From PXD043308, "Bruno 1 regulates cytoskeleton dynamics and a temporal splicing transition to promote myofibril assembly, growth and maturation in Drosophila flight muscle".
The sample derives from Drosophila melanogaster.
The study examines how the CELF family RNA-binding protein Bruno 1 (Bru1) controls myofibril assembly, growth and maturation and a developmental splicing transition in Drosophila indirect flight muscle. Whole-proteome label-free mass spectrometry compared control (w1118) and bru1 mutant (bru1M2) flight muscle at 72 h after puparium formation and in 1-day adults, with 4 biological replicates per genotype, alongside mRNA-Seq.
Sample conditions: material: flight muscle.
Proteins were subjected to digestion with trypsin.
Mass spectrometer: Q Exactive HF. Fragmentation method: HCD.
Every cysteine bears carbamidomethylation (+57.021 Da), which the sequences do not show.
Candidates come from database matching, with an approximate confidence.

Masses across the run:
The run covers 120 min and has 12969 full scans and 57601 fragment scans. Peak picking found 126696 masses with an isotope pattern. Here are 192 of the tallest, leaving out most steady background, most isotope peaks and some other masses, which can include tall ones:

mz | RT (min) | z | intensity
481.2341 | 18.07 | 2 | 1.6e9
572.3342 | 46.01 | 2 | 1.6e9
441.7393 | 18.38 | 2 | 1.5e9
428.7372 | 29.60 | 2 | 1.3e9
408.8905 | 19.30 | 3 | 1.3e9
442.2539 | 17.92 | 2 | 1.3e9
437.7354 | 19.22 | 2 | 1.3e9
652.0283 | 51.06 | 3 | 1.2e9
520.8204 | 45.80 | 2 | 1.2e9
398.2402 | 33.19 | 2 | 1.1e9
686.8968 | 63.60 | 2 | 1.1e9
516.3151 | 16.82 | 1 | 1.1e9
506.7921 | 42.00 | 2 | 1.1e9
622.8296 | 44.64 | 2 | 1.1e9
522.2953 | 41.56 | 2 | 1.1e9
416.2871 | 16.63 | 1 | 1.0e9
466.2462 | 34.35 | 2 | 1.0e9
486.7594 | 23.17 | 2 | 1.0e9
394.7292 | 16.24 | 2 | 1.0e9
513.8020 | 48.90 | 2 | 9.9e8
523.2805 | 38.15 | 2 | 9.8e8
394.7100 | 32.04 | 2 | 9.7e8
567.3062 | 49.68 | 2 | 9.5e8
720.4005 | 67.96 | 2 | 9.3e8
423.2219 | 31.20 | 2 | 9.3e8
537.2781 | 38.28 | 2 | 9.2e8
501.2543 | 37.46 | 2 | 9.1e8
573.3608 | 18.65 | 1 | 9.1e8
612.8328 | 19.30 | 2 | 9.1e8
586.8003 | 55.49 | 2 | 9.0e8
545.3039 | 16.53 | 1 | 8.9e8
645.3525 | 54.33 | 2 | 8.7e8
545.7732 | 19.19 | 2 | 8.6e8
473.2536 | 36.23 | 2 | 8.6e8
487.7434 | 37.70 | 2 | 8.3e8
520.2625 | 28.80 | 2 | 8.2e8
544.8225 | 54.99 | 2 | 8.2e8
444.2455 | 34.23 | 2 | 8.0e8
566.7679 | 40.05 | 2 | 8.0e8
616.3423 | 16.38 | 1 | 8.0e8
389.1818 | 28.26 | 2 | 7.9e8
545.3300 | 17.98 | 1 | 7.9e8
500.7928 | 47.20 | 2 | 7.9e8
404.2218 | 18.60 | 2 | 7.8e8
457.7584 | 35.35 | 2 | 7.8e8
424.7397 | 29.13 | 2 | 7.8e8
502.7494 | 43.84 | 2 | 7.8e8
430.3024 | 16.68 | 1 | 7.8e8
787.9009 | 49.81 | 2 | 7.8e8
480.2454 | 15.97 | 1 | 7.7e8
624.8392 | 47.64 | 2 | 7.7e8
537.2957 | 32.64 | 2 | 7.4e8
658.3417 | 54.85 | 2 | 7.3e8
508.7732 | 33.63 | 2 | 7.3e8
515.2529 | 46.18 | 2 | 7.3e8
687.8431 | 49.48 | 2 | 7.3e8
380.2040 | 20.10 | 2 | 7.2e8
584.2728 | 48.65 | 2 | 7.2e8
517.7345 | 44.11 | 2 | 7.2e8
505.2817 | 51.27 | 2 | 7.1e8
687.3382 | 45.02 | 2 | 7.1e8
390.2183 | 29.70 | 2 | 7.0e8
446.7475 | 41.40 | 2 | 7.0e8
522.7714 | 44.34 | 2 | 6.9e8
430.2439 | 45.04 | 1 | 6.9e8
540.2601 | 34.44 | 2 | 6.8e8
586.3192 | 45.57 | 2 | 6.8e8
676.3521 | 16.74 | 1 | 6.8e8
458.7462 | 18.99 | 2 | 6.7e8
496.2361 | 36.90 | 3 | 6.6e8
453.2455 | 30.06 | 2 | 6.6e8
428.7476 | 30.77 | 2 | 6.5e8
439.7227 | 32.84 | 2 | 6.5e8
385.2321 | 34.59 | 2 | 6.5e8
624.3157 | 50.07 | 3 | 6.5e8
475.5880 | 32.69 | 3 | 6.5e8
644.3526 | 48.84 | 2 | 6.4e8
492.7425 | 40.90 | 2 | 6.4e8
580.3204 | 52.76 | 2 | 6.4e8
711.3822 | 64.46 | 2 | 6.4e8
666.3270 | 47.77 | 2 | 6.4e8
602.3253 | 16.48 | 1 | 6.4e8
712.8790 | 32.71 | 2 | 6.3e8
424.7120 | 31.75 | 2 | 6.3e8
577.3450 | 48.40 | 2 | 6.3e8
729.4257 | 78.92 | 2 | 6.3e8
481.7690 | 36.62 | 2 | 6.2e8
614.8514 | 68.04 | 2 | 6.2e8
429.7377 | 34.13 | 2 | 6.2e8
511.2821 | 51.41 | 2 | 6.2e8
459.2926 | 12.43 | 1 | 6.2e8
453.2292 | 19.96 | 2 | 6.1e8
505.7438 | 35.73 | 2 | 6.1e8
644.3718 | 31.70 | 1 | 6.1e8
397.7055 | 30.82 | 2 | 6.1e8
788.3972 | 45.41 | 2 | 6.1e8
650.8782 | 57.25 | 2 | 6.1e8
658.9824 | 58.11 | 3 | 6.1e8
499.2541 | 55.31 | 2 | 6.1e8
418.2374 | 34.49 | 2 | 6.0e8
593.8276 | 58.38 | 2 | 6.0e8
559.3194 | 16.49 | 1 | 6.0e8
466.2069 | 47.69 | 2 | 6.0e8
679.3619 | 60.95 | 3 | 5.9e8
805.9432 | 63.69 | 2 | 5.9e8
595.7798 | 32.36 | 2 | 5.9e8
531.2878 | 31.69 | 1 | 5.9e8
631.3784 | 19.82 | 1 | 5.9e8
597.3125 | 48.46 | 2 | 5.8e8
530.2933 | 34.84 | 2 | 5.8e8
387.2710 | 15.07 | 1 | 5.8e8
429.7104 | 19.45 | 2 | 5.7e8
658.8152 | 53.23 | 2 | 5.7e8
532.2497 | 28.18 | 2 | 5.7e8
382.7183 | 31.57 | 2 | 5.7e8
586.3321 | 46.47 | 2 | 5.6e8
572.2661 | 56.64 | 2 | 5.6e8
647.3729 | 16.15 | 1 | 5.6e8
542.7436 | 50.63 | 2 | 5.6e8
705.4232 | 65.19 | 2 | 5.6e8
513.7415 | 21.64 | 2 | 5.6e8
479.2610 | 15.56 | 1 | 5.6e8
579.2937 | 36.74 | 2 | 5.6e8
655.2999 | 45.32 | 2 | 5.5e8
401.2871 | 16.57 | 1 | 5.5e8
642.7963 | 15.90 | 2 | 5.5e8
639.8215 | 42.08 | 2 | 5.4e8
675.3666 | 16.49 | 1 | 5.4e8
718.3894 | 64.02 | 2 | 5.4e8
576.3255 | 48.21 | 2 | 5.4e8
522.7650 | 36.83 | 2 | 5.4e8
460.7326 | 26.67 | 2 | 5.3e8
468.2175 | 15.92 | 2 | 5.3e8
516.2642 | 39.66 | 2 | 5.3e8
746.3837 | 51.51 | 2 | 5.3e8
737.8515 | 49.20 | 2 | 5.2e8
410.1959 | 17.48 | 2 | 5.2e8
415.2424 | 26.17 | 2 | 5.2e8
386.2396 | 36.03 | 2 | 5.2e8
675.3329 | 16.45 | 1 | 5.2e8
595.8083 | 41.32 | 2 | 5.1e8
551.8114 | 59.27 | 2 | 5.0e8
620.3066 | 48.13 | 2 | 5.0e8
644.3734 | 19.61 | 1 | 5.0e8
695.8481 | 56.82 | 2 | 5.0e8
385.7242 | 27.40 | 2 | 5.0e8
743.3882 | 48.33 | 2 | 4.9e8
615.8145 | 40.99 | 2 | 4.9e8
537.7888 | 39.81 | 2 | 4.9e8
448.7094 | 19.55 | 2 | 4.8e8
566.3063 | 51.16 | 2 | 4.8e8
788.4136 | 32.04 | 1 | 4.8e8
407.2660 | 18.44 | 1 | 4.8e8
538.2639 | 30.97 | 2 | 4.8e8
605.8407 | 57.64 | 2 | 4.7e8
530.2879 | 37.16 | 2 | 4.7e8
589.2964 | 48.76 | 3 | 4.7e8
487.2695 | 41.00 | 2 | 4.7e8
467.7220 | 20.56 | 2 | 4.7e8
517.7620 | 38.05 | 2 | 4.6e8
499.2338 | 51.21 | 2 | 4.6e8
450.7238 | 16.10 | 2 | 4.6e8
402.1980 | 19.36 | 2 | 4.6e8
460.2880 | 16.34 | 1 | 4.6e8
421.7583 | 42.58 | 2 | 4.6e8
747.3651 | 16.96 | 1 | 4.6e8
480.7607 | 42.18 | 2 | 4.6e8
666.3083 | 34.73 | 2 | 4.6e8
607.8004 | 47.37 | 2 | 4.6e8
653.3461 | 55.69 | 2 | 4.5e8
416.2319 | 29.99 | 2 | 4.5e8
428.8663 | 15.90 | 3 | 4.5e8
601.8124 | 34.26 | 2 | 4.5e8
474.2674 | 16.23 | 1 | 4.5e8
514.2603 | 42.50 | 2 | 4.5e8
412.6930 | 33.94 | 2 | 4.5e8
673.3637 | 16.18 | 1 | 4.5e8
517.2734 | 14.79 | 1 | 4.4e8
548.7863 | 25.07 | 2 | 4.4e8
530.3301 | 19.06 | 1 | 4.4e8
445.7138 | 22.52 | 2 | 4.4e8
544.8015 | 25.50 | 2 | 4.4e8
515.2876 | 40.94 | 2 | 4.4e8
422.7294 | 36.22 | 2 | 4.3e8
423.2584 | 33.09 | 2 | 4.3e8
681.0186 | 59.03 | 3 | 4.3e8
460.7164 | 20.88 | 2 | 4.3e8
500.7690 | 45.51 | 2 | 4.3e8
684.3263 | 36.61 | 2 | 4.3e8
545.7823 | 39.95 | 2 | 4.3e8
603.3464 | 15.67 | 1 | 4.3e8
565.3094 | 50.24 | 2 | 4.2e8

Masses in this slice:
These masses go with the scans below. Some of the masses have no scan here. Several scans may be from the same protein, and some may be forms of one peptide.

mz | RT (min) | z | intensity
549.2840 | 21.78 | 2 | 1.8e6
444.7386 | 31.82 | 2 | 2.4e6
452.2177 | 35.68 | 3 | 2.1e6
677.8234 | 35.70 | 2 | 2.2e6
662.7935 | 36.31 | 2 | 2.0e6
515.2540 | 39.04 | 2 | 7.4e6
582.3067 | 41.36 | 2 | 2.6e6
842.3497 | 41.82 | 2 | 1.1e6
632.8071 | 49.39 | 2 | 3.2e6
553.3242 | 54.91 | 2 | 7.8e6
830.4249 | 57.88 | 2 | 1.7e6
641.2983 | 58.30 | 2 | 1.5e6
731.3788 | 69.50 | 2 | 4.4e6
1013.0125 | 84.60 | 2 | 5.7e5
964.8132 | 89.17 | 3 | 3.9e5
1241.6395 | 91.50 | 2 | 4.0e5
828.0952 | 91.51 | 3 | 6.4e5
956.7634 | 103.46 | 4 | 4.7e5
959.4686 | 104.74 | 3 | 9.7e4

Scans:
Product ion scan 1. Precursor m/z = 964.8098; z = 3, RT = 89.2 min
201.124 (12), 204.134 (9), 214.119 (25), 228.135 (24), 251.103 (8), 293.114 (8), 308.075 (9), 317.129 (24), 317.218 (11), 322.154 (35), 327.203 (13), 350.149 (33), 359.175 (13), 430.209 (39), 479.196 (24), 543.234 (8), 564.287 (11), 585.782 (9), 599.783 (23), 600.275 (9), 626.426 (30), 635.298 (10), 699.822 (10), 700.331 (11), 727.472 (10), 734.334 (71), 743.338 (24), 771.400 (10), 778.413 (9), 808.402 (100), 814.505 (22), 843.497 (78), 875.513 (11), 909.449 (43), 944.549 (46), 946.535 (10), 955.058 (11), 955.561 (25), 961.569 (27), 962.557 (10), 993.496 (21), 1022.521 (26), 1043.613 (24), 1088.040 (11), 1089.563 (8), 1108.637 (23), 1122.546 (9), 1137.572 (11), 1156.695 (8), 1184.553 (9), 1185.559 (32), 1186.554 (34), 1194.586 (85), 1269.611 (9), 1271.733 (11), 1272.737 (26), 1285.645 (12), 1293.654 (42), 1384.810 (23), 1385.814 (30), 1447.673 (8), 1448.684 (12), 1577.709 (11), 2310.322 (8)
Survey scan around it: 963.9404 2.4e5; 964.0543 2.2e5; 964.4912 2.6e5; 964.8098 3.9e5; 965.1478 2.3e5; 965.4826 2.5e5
Assignment: CM(ox)ELALVHDLAESLVGDITPFCGISK isolated at M+1
Reliability: 0.99
From: 5'-deoxynucleotidase HDDC2 (BcDNA:LD22339, Q9VMB3)
Identified fragments:
808.402,y7
1194.586,y11
734.334,b6
909.449,y8
1293.654,y12
1022.521,y9
743.338,b13++
599.783,b10++
1137.572,y10
564.287,y5
635.298,b11++
699.822,b12++
1269.611,b11
308.075,b2
543.234,b9++

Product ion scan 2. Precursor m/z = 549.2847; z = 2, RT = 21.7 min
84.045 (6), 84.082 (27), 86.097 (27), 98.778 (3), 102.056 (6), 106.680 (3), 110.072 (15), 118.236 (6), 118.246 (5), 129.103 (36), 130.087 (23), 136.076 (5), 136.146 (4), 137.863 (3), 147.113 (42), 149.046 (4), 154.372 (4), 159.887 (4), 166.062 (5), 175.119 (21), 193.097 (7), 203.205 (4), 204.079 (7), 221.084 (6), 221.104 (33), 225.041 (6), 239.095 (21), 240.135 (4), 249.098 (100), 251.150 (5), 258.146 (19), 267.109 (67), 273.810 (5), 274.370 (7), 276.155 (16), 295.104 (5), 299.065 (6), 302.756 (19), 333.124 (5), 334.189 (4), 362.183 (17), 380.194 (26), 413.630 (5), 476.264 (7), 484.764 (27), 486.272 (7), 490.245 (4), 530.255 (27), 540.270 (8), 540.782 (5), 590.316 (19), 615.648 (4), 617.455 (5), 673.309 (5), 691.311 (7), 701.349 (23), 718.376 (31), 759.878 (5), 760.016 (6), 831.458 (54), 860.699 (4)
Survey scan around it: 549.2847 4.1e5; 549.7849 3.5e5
Assignment: EHIQNSLEK
Reliability: 0.99
From: Probable elongation factor 1-delta (eEF1delta, Q9VL18)
Identified fragments:
249.098,b2-H2O
267.109,b2
831.458,y7
147.113,y1
129.103,y1-H2O
718.376,y6
86.097,immonium L/I
84.082,immonium K-NH3
484.764,y8++
380.194,b3
701.349,y6-NH3
130.087,y1-NH3
258.146,y2-H2O
590.316,y5
362.183,b3-H2O
276.155,y2
110.072,immonium H
540.270,precursor-H2O++
691.311,b6-H2O
476.264,y4
84.045,immonium E-H2O
102.056,a1
251.150,int(HI)
490.245,b4-H2O

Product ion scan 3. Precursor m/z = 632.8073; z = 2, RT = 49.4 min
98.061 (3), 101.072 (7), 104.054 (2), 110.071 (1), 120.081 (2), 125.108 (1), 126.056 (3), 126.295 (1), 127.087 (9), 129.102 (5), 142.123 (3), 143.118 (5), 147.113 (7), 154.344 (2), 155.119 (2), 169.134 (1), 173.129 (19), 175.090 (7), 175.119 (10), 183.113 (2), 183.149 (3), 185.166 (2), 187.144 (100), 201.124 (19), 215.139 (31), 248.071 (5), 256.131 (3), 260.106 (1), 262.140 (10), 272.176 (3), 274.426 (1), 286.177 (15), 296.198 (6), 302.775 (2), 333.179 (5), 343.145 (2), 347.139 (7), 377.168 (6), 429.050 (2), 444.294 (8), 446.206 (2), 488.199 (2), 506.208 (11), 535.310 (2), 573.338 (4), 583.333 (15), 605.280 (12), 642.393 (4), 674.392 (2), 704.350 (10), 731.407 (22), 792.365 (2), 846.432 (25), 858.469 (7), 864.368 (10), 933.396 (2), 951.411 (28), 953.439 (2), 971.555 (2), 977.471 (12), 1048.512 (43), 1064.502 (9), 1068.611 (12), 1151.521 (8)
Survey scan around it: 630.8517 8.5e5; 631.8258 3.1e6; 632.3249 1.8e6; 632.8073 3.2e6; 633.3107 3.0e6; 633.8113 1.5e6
Assignment: LSISCVVEDDK
Reliability: 0.99
From: Probable elongation factor 1-delta (eEF1delta, Q9VL18)
Identified fragments:
951.411,y8
173.129,a2
201.124,b2
605.280,y5
506.208,y4
262.140,y2
704.350,y6
1064.502,y9
1151.521,y10
347.139,int(SCV)
147.113,y1
377.168,y3
296.198,b3-H2O
129.102,y1-H2O
488.199,y4-H2O
183.113,b2-H2O
446.206,int(SCVV)
933.396,y8-H2O

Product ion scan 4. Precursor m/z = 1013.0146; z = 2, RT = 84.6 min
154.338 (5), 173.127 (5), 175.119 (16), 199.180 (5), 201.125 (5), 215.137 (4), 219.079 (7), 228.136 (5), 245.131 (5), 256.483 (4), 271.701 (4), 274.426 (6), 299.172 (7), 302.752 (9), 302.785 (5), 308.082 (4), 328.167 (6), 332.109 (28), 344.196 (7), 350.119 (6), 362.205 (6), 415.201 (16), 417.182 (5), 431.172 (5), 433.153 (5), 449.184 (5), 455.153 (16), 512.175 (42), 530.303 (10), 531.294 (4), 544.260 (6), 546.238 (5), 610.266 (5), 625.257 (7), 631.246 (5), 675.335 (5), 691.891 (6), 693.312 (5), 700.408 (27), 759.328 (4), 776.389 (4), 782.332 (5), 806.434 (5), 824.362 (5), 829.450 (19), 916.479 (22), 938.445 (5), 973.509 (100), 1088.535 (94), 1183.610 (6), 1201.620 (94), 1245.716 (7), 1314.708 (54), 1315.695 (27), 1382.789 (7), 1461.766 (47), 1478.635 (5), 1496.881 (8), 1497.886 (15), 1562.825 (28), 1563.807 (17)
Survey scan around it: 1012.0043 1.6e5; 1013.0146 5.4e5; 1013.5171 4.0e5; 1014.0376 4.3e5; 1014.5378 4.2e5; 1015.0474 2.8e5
Assignment: MSMLTFLLDGSEGLNQIR
Reliability: 0.99
From: 5'-deoxynucleotidase HDDC2 (BcDNA:LD22339, Q9VMB3)
Identified fragments:
973.509,y9
1088.535,y10
1201.620,y11
1314.708,y12
1461.766,y13
1562.825,y14
332.109,b3-H2O
700.408,y6
916.479,y8
829.450,y7
175.119,y1
530.303,y4
344.196,int(LTF-H2O)
219.079,b2
350.119,b3
1183.610,y11-H2O
362.205,int(LTF)
693.312,b6-H2O
546.238,b5-H2O
245.131,int(ML)
228.136,int(LN)
215.137,int(LT)

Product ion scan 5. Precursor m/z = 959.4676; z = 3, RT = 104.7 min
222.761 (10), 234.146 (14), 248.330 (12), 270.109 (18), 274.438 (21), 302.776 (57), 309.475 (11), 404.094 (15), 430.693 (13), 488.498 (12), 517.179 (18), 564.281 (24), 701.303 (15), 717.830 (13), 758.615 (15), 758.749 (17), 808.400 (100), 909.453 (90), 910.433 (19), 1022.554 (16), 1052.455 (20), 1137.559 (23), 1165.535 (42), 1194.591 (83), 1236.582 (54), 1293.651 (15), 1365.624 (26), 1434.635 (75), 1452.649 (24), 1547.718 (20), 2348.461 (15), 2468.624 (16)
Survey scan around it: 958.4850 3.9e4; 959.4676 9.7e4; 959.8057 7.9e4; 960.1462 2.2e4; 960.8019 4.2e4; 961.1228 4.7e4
Assignment: CMELALVHDLAESLVGDITPFCGISK isolated at M+1
Reliability: 0.90
From: 5'-deoxynucleotidase HDDC2 (BcDNA:LD22339, Q9VMB3)
Identified fragments:
808.400,y7
909.453,y8
1194.591,y11
1236.582,b22++
564.281,y5
1137.559,y10
1293.651,y12
234.146,y2

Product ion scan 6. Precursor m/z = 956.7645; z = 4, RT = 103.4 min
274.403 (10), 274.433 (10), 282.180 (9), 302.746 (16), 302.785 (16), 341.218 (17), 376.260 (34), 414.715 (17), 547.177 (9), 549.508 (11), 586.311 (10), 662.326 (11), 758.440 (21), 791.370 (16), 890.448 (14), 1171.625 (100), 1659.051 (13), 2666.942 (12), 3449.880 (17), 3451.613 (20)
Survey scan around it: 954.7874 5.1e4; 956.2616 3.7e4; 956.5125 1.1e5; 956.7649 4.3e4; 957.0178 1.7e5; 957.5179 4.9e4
Assignment: LNIISNLDCVNDVIGIQQLSQSLLPAIVELAEDSK isolated at M+2
Reliability: 0.55
From: Serine/threonine-protein phosphatase PP2A 65 kDa regulatory subunit (Pp2A-29B, P36179), if the peptide is right
Identified fragments:
1171.625,y11
341.218,b3
791.370,y7
890.448,y8
662.326,y6
586.311,y11++
282.180,int(LPA)

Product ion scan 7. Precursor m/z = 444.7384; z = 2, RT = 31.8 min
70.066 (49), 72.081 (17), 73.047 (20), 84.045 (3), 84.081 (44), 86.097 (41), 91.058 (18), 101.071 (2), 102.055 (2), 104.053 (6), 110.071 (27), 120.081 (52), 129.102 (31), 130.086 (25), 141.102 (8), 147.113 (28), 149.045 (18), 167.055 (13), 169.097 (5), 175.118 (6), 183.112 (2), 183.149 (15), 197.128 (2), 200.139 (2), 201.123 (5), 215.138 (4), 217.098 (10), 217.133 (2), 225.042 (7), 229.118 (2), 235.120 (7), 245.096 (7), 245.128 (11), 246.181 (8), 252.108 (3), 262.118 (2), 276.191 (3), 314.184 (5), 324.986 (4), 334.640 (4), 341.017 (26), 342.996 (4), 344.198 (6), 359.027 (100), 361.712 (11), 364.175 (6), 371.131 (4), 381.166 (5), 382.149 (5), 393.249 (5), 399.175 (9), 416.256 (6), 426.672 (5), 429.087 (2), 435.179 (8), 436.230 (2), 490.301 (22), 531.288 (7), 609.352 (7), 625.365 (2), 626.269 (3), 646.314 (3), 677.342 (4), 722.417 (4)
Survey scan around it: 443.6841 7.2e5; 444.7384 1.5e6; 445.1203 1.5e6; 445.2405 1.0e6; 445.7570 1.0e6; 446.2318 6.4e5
Assignment: FNHPFVK
Reliability: 0.99
From: 5'-deoxynucleotidase HDDC2 (BcDNA:LD22339, Q9VMB3)
Identified fragments:
120.081,immonium F
70.066,immonium P
84.081,immonium K-NH3
129.102,y1-H2O
147.113,y1
110.071,immonium H
130.086,y1-NH3
490.301,y4
72.081,immonium V
399.175,b3
246.181,y2
344.198,int(PFV)
314.184,y5++
381.166,b3-H2O
382.149,b3-NH3
393.249,y3
626.269,b5-NH3
436.230,precursor-NH3++
262.118,b2

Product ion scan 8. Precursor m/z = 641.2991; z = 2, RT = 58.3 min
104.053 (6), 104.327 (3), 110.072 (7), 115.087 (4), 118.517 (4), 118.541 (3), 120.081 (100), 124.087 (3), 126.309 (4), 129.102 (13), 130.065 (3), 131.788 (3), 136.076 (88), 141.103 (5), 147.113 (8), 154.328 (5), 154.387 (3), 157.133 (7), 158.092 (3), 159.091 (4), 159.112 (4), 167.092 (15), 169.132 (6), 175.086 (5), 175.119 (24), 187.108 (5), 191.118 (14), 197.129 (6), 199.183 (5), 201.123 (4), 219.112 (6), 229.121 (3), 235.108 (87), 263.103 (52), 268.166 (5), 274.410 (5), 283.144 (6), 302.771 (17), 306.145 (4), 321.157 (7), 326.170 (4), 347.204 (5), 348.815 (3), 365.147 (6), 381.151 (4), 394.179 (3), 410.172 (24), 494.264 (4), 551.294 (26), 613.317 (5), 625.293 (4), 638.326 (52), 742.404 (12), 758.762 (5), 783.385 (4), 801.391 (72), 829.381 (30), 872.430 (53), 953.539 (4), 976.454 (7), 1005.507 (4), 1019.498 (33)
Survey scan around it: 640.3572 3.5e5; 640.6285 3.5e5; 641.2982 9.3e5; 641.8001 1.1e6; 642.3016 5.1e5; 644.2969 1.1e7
Assignment: DFFAYSGGVYR
Reliability: 0.99
From: RE01730p (Swim, Q7JWQ7)
Identified fragments:
120.081,immonium F
136.076,immonium Y
235.108,a2
801.391,y7
872.430,y8
263.103,b2
638.326,y6
1019.498,y9
551.294,y5
410.172,b3
175.119,y1
191.118,int(FA-CO)
321.157,y2-NH3
219.112,int(FA)
365.147,int(YSGG)
783.385,y7-H2O
158.092,y1-NH3

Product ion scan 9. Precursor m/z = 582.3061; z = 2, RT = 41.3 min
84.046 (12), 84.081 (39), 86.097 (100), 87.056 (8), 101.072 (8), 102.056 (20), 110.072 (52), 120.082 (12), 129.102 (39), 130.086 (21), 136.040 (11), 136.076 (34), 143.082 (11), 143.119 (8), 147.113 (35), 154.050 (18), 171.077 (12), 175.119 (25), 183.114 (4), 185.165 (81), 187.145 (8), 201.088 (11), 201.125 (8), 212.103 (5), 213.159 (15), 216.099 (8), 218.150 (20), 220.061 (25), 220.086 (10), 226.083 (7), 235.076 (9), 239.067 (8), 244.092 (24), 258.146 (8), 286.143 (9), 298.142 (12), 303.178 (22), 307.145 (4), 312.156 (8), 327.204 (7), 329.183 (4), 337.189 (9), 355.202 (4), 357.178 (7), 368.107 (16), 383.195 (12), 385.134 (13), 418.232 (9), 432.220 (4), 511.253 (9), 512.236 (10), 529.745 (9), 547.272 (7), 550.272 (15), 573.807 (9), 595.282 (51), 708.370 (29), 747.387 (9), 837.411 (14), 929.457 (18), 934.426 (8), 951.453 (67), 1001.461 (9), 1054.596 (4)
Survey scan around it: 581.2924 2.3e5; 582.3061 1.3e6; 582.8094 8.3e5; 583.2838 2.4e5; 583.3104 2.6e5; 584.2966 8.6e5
Assignment: LVNEIYEQR
Reliability: 0.99
From: 5'-deoxynucleotidase HDDC2 (BcDNA:LD22339, Q9VMB3)
Identified fragments:
86.097,immonium L/I
185.165,a2
951.453,y7
595.282,y4
136.076,immonium Y
708.370,y5
175.119,y1
244.092,int(NE)
303.178,y2
102.056,immonium E
213.159,b2
837.411,y6
298.142,y4++
84.046,immonium E-H2O
934.426,y7-NH3
101.072,immonium Q
87.056,immonium N
216.099,int(NE-CO)
327.204,b3
226.083,int(NE-H2O)
357.178,int(NEI)
432.220,y3

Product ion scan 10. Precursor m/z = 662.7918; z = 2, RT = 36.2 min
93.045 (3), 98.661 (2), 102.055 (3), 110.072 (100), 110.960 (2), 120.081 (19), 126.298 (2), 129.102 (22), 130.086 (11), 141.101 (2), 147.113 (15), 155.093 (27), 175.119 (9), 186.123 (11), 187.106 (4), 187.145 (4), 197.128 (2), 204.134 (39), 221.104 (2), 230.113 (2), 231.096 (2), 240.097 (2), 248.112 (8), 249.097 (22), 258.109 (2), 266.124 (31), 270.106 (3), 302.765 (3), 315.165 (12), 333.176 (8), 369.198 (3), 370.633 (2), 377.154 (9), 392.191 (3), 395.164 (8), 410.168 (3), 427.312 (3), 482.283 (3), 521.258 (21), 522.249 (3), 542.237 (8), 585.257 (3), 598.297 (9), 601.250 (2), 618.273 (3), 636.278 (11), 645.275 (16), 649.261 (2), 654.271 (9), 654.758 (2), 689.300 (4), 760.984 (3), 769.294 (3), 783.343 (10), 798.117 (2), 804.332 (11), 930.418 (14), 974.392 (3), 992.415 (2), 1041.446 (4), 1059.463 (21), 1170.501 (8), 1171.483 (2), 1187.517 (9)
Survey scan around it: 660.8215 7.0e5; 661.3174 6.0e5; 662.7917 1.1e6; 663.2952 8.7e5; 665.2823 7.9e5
Assignment: HQEFFDSTEGK
Reliability: 0.99
From: 5'-deoxynucleotidase HDDC2 (BcDNA:LD22339, Q9VMB3)
Identified fragments:
110.072,immonium H
204.134,y2
266.124,b2
249.097,b2-NH3
129.102,y1-H2O
521.258,y5
1059.463,y9
120.081,immonium F
147.113,y1
930.418,y8
315.165,y3-H2O
804.332,b6
186.123,y2-H2O
130.086,y1-NH3
636.278,y6
783.343,y7
1187.517,y10
377.154,b3-H2O
654.271,precursor-NH3++
395.164,b3
333.176,y3
542.237,b4
248.112,b2-H2O
1170.501,y10-NH3
1041.446,y9-H2O
689.300,b5
187.106,y2-NH3
102.055,immonium E
410.168,int(FFD)
618.273,y6-H2O
585.257,y10-H2O++
974.392,b8-H2O
240.097,int(QE-H2O)
231.096,int(TE)
258.109,int(QE)
230.113,int(QE-CO)
992.415,b8

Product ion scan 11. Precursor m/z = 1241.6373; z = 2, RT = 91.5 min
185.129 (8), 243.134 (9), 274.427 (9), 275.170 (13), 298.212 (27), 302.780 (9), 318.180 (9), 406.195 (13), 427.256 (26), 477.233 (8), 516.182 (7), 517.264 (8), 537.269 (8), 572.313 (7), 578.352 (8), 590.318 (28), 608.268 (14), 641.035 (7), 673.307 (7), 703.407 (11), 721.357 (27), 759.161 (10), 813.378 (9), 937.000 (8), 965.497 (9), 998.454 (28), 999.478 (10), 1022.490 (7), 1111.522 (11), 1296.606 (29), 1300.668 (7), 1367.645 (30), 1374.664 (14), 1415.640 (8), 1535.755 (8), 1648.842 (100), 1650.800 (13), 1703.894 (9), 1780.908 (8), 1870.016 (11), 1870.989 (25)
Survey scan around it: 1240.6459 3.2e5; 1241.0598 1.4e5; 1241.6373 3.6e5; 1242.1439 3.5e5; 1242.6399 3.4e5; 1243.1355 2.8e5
Assignment: LAIIEYMPALAGQLGQEFFDQK
Reliability: 0.98
From: Serine/threonine-protein phosphatase PP2A 65 kDa regulatory subunit (Pp2A-29B, P36179)
Identified fragments:
1648.842,y15
1367.645,y12
1296.606,y11
998.454,y8
298.212,b3
427.256,int(AIIE)
406.195,int(IEY)
275.170,y2
1111.522,y9
703.407,b6
243.134,int(IE)
813.378,y6
1780.908,b17-H2O
185.129,b2
537.269,y4

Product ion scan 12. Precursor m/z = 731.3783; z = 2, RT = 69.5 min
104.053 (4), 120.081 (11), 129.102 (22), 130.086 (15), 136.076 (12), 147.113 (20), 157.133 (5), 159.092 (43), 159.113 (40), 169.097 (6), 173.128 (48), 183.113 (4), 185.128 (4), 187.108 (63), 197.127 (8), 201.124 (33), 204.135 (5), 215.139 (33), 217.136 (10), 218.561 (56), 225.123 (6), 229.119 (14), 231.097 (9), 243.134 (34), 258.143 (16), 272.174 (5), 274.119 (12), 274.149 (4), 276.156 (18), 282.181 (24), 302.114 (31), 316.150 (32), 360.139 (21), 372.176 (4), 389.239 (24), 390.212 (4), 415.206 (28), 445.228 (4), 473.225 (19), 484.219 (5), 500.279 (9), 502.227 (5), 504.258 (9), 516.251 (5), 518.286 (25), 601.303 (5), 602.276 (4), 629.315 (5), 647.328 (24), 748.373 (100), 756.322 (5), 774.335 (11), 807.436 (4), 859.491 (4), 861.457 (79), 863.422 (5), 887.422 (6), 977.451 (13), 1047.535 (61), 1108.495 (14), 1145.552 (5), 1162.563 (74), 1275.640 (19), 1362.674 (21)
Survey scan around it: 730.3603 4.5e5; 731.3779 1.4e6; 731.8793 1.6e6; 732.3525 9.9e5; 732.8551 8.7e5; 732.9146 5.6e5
Assignment: VSIDWLTEEIEK
Reliability: 0.99
From: Probable elongation factor 1-delta (eEF1delta, Q9VL18)
Identified fragments:
748.373,y6
861.457,y7
1162.563,y9
187.108,b2
1047.535,y8
173.128,int(SI-CO)
159.092,immonium W
159.113,a2
243.134,int(EI)
201.124,int(SI)
215.139,int(LT)
316.150,int(SID)
302.114,int(DW)
518.286,y4
647.328,y5
389.239,y3
282.181,b3-H2O
129.102,y1-H2O
360.139,int(TEE)
1362.674,y11
147.113,y1
473.225,int(LTEE)
1275.640,y10
276.156,y2
258.143,y2-H2O
130.086,y1-NH3
229.119,int(ID)
274.119,int(DW-CO)
231.097,int(TE)
500.279,y4-H2O
197.127,int(LT-H2O)
169.097,b2-H2O
225.123,int(EI-H2O)
629.315,y5-H2O
502.227,int(SIDW)
601.303,b5
1145.552,y9-NH3
372.176,int(EEI)
183.113,int(SI-H2O)

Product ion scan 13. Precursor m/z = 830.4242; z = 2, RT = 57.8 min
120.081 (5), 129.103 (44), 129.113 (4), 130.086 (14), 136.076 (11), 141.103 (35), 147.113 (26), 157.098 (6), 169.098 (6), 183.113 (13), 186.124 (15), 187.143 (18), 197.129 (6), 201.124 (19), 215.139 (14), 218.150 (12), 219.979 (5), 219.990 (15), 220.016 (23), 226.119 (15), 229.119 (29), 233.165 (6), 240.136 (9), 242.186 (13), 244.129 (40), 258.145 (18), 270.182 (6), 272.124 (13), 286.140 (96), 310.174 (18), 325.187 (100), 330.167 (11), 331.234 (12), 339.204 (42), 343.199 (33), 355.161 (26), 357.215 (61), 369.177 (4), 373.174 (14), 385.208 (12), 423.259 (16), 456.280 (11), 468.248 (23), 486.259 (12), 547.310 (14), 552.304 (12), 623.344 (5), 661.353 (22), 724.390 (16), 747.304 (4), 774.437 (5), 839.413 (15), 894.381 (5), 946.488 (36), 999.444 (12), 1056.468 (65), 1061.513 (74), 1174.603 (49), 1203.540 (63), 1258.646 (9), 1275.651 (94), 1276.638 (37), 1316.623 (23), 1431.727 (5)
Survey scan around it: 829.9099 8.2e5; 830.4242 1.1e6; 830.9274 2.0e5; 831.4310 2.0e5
Assignment: IDGVTLDDGLNSELAK
Reliability: 0.99
From: Probable elongation factor 1-delta (eEF1delta, Q9VL18)
Identified fragments:
286.140,b3
1275.651,y12
1061.513,y10
357.215,a4
1174.603,y11
129.103,y1-H2O
946.488,y9
229.119,b2
147.113,y1
468.248,b5-H2O
661.353,y6
201.124,a2
258.145,a3
130.086,y1-NH3
547.310,y5
373.174,int(DGVT)
272.124,int(DGV)
331.234,y3
486.259,b5
218.150,y2
385.208,b4
330.167,int(TLD)
1431.727,y14
774.437,y7

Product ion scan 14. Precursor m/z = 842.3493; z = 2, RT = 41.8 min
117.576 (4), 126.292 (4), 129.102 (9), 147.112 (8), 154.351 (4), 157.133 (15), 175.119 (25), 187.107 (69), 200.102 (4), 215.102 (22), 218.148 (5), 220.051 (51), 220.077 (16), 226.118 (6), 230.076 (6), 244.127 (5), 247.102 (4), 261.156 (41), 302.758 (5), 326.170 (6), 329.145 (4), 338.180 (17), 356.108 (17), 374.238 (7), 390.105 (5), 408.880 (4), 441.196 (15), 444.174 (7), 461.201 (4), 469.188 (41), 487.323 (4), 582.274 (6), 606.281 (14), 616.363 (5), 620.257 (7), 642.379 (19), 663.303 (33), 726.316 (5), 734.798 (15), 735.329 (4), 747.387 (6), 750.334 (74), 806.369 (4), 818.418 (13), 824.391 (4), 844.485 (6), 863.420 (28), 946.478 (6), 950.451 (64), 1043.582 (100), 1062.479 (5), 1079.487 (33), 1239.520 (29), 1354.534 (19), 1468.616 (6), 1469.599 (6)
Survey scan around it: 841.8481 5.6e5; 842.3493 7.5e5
Assignment: DVNDCESISGHMYR isolated at M+1
Reliability: 0.99
From: 5'-deoxynucleotidase HDDC2 (BcDNA:LD22339, Q9VMB3)
Identified fragments:
750.334,y6
187.107,a2
950.451,y8
1079.487,y9
663.303,y5
1239.520,y10
863.420,y7
175.119,y1
215.102,b2
1354.534,y11
338.180,y2
734.798,y12++
606.281,y4
444.174,b4
620.257,y10++
230.076,int(ND)
390.105,int(NDC)
1062.479,y9-NH3
329.145,b3

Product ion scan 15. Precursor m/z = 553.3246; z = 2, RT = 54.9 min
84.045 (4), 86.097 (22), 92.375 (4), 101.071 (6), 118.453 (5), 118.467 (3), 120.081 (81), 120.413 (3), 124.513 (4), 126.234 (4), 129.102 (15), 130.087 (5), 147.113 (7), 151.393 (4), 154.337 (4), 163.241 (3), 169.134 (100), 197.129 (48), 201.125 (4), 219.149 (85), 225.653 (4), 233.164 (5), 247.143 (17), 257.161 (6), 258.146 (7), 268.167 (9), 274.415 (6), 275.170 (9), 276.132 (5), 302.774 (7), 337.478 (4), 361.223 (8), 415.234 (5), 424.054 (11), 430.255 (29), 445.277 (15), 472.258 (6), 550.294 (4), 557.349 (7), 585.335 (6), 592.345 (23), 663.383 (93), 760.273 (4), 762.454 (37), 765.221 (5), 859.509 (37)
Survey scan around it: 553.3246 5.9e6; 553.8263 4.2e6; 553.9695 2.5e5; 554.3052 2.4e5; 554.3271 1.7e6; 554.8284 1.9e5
Assignment: FVPVAFGIQK
Reliability: 0.99
From: Probable elongation factor 1-delta (eEF1delta, Q9VL18)
Identified fragments:
169.134,int(VP-CO)
663.383,y6
219.149,a2
120.081,immonium F
197.129,int(VP)
762.454,y7
859.509,y8
430.255,y8++
592.345,y5
86.097,immonium L/I
247.143,b2
445.277,y4
129.102,y1-H2O
275.170,y2
268.167,int(PVA)
147.113,y1
258.146,y2-NH3
257.161,y2-H2O
472.258,int(PVAFG)
101.071,immonium Q
130.087,y1-NH3
276.132,int(AFG)
415.234,int(PVAF)
84.045,immonium Q-NH3

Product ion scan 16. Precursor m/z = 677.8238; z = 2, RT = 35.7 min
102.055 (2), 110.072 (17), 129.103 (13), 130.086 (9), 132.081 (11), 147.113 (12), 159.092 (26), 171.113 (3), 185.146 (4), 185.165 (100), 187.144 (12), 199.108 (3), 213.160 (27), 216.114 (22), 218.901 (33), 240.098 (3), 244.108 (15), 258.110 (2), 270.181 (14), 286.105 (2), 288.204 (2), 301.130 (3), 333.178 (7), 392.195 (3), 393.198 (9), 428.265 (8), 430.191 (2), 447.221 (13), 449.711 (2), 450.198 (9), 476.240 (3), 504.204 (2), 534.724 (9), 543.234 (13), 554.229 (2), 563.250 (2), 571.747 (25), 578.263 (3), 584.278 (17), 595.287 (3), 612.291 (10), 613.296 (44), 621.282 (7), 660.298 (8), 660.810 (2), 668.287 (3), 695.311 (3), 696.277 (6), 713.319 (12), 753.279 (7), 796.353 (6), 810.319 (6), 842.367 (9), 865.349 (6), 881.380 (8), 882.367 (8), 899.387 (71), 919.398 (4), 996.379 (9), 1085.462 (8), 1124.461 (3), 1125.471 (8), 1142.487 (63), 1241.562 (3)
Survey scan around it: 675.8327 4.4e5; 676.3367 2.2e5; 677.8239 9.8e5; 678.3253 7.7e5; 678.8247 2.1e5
Assignment: LVGWGEEHNGEK
Reliability: 0.99
From: RE01730p (Swim, Q7JWQ7)
Identified fragments:
185.165,a2
899.387,y8
1142.487,y10
213.160,b2
159.092,immonium W
571.747,y10++
216.114,int(GW-CO)
110.072,immonium H
584.278,y5
244.108,int(GW)
270.181,b3
129.103,y1-H2O
543.234,y9++
447.221,y4
147.113,y1
713.319,y6
130.086,y1-NH3
842.367,y7
534.724,y9-NH3++
450.198,y8++
1085.462,y9
882.367,y8-NH3
1125.471,y10-NH3
881.380,y8-H2O
621.282,y11++
333.178,y3
1124.461,y10-H2O
1241.562,y11
301.130,int(GWG)
695.311,y6-H2O
102.055,immonium E
430.191,y4-NH3

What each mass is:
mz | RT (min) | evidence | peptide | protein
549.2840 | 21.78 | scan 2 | EHIQNSLEK | eEF1delta
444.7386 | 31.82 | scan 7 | FNHPFVK | 5'-deoxynucleotidase HDDC2 (Q9VMB3)
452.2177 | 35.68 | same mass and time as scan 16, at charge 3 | LVGWGEEHNGEK | Swim
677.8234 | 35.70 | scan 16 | LVGWGEEHNGEK | Swim
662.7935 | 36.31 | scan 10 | HQEFFDSTEGK | 5'-deoxynucleotidase HDDC2 (Q9VMB3)
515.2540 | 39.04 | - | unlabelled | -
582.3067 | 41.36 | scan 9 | LVNEIYEQR | 5'-deoxynucleotidase HDDC2 (Q9VMB3)
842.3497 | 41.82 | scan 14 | DVNDCESISGHMYR isolated at M+1 | 5'-deoxynucleotidase HDDC2 (Q9VMB3)
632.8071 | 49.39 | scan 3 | LSISCVVEDDK | eEF1delta
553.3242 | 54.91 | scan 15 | FVPVAFGIQK | eEF1delta
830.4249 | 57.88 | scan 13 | IDGVTLDDGLNSELAK | eEF1delta
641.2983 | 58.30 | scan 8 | DFFAYSGGVYR | Swim
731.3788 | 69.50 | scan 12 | VSIDWLTEEIEK | eEF1delta
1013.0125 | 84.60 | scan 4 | MSMLTFLLDGSEGLNQIR | 5'-deoxynucleotidase HDDC2 (Q9VMB3)
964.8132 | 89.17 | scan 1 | CM(ox)ELALVHDLAESLVGDITPFCGISK isolated at M+1 | 5'-deoxynucleotidase HDDC2 (Q9VMB3)
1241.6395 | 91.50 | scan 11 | LAIIEYMPALAGQLGQEFFDQK | Pp2A-29B
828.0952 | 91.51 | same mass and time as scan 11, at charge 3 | LAIIEYMPALAGQLGQEFFDQK | Pp2A-29B
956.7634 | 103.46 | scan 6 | LNIISNLDCVNDVIGIQQLSQSLLPAIVELAEDSK isolated at M+2 (uncertain) | Pp2A-29B, if the peptide is right
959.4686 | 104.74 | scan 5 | CMELALVHDLAESLVGDITPFCGISK isolated at M+1 | 5'-deoxynucleotidase HDDC2 (Q9VMB3)

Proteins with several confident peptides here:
- Scans 1, 4, 5, 7, 9, 10 and 14: 6 peptides of 5'-deoxynucleotidase HDDC2 (BcDNA:LD22339, Q9VMB3). These scans cover residues 202-259, 327-344 and 346-354 of its 388 residues.
- Scans 2, 3, 12, 13 and 15: 5 peptides of Probable elongation factor 1-delta (eEF1delta, Q9VL18). These scans cover residues 48-72 and 208-240 of its 256 residues.
- Scans 8 and 16: 2 peptides of RE01730p (Swim, Q7JWQ7). These scans cover residues 344-354 and 371-382 of its 431 residues.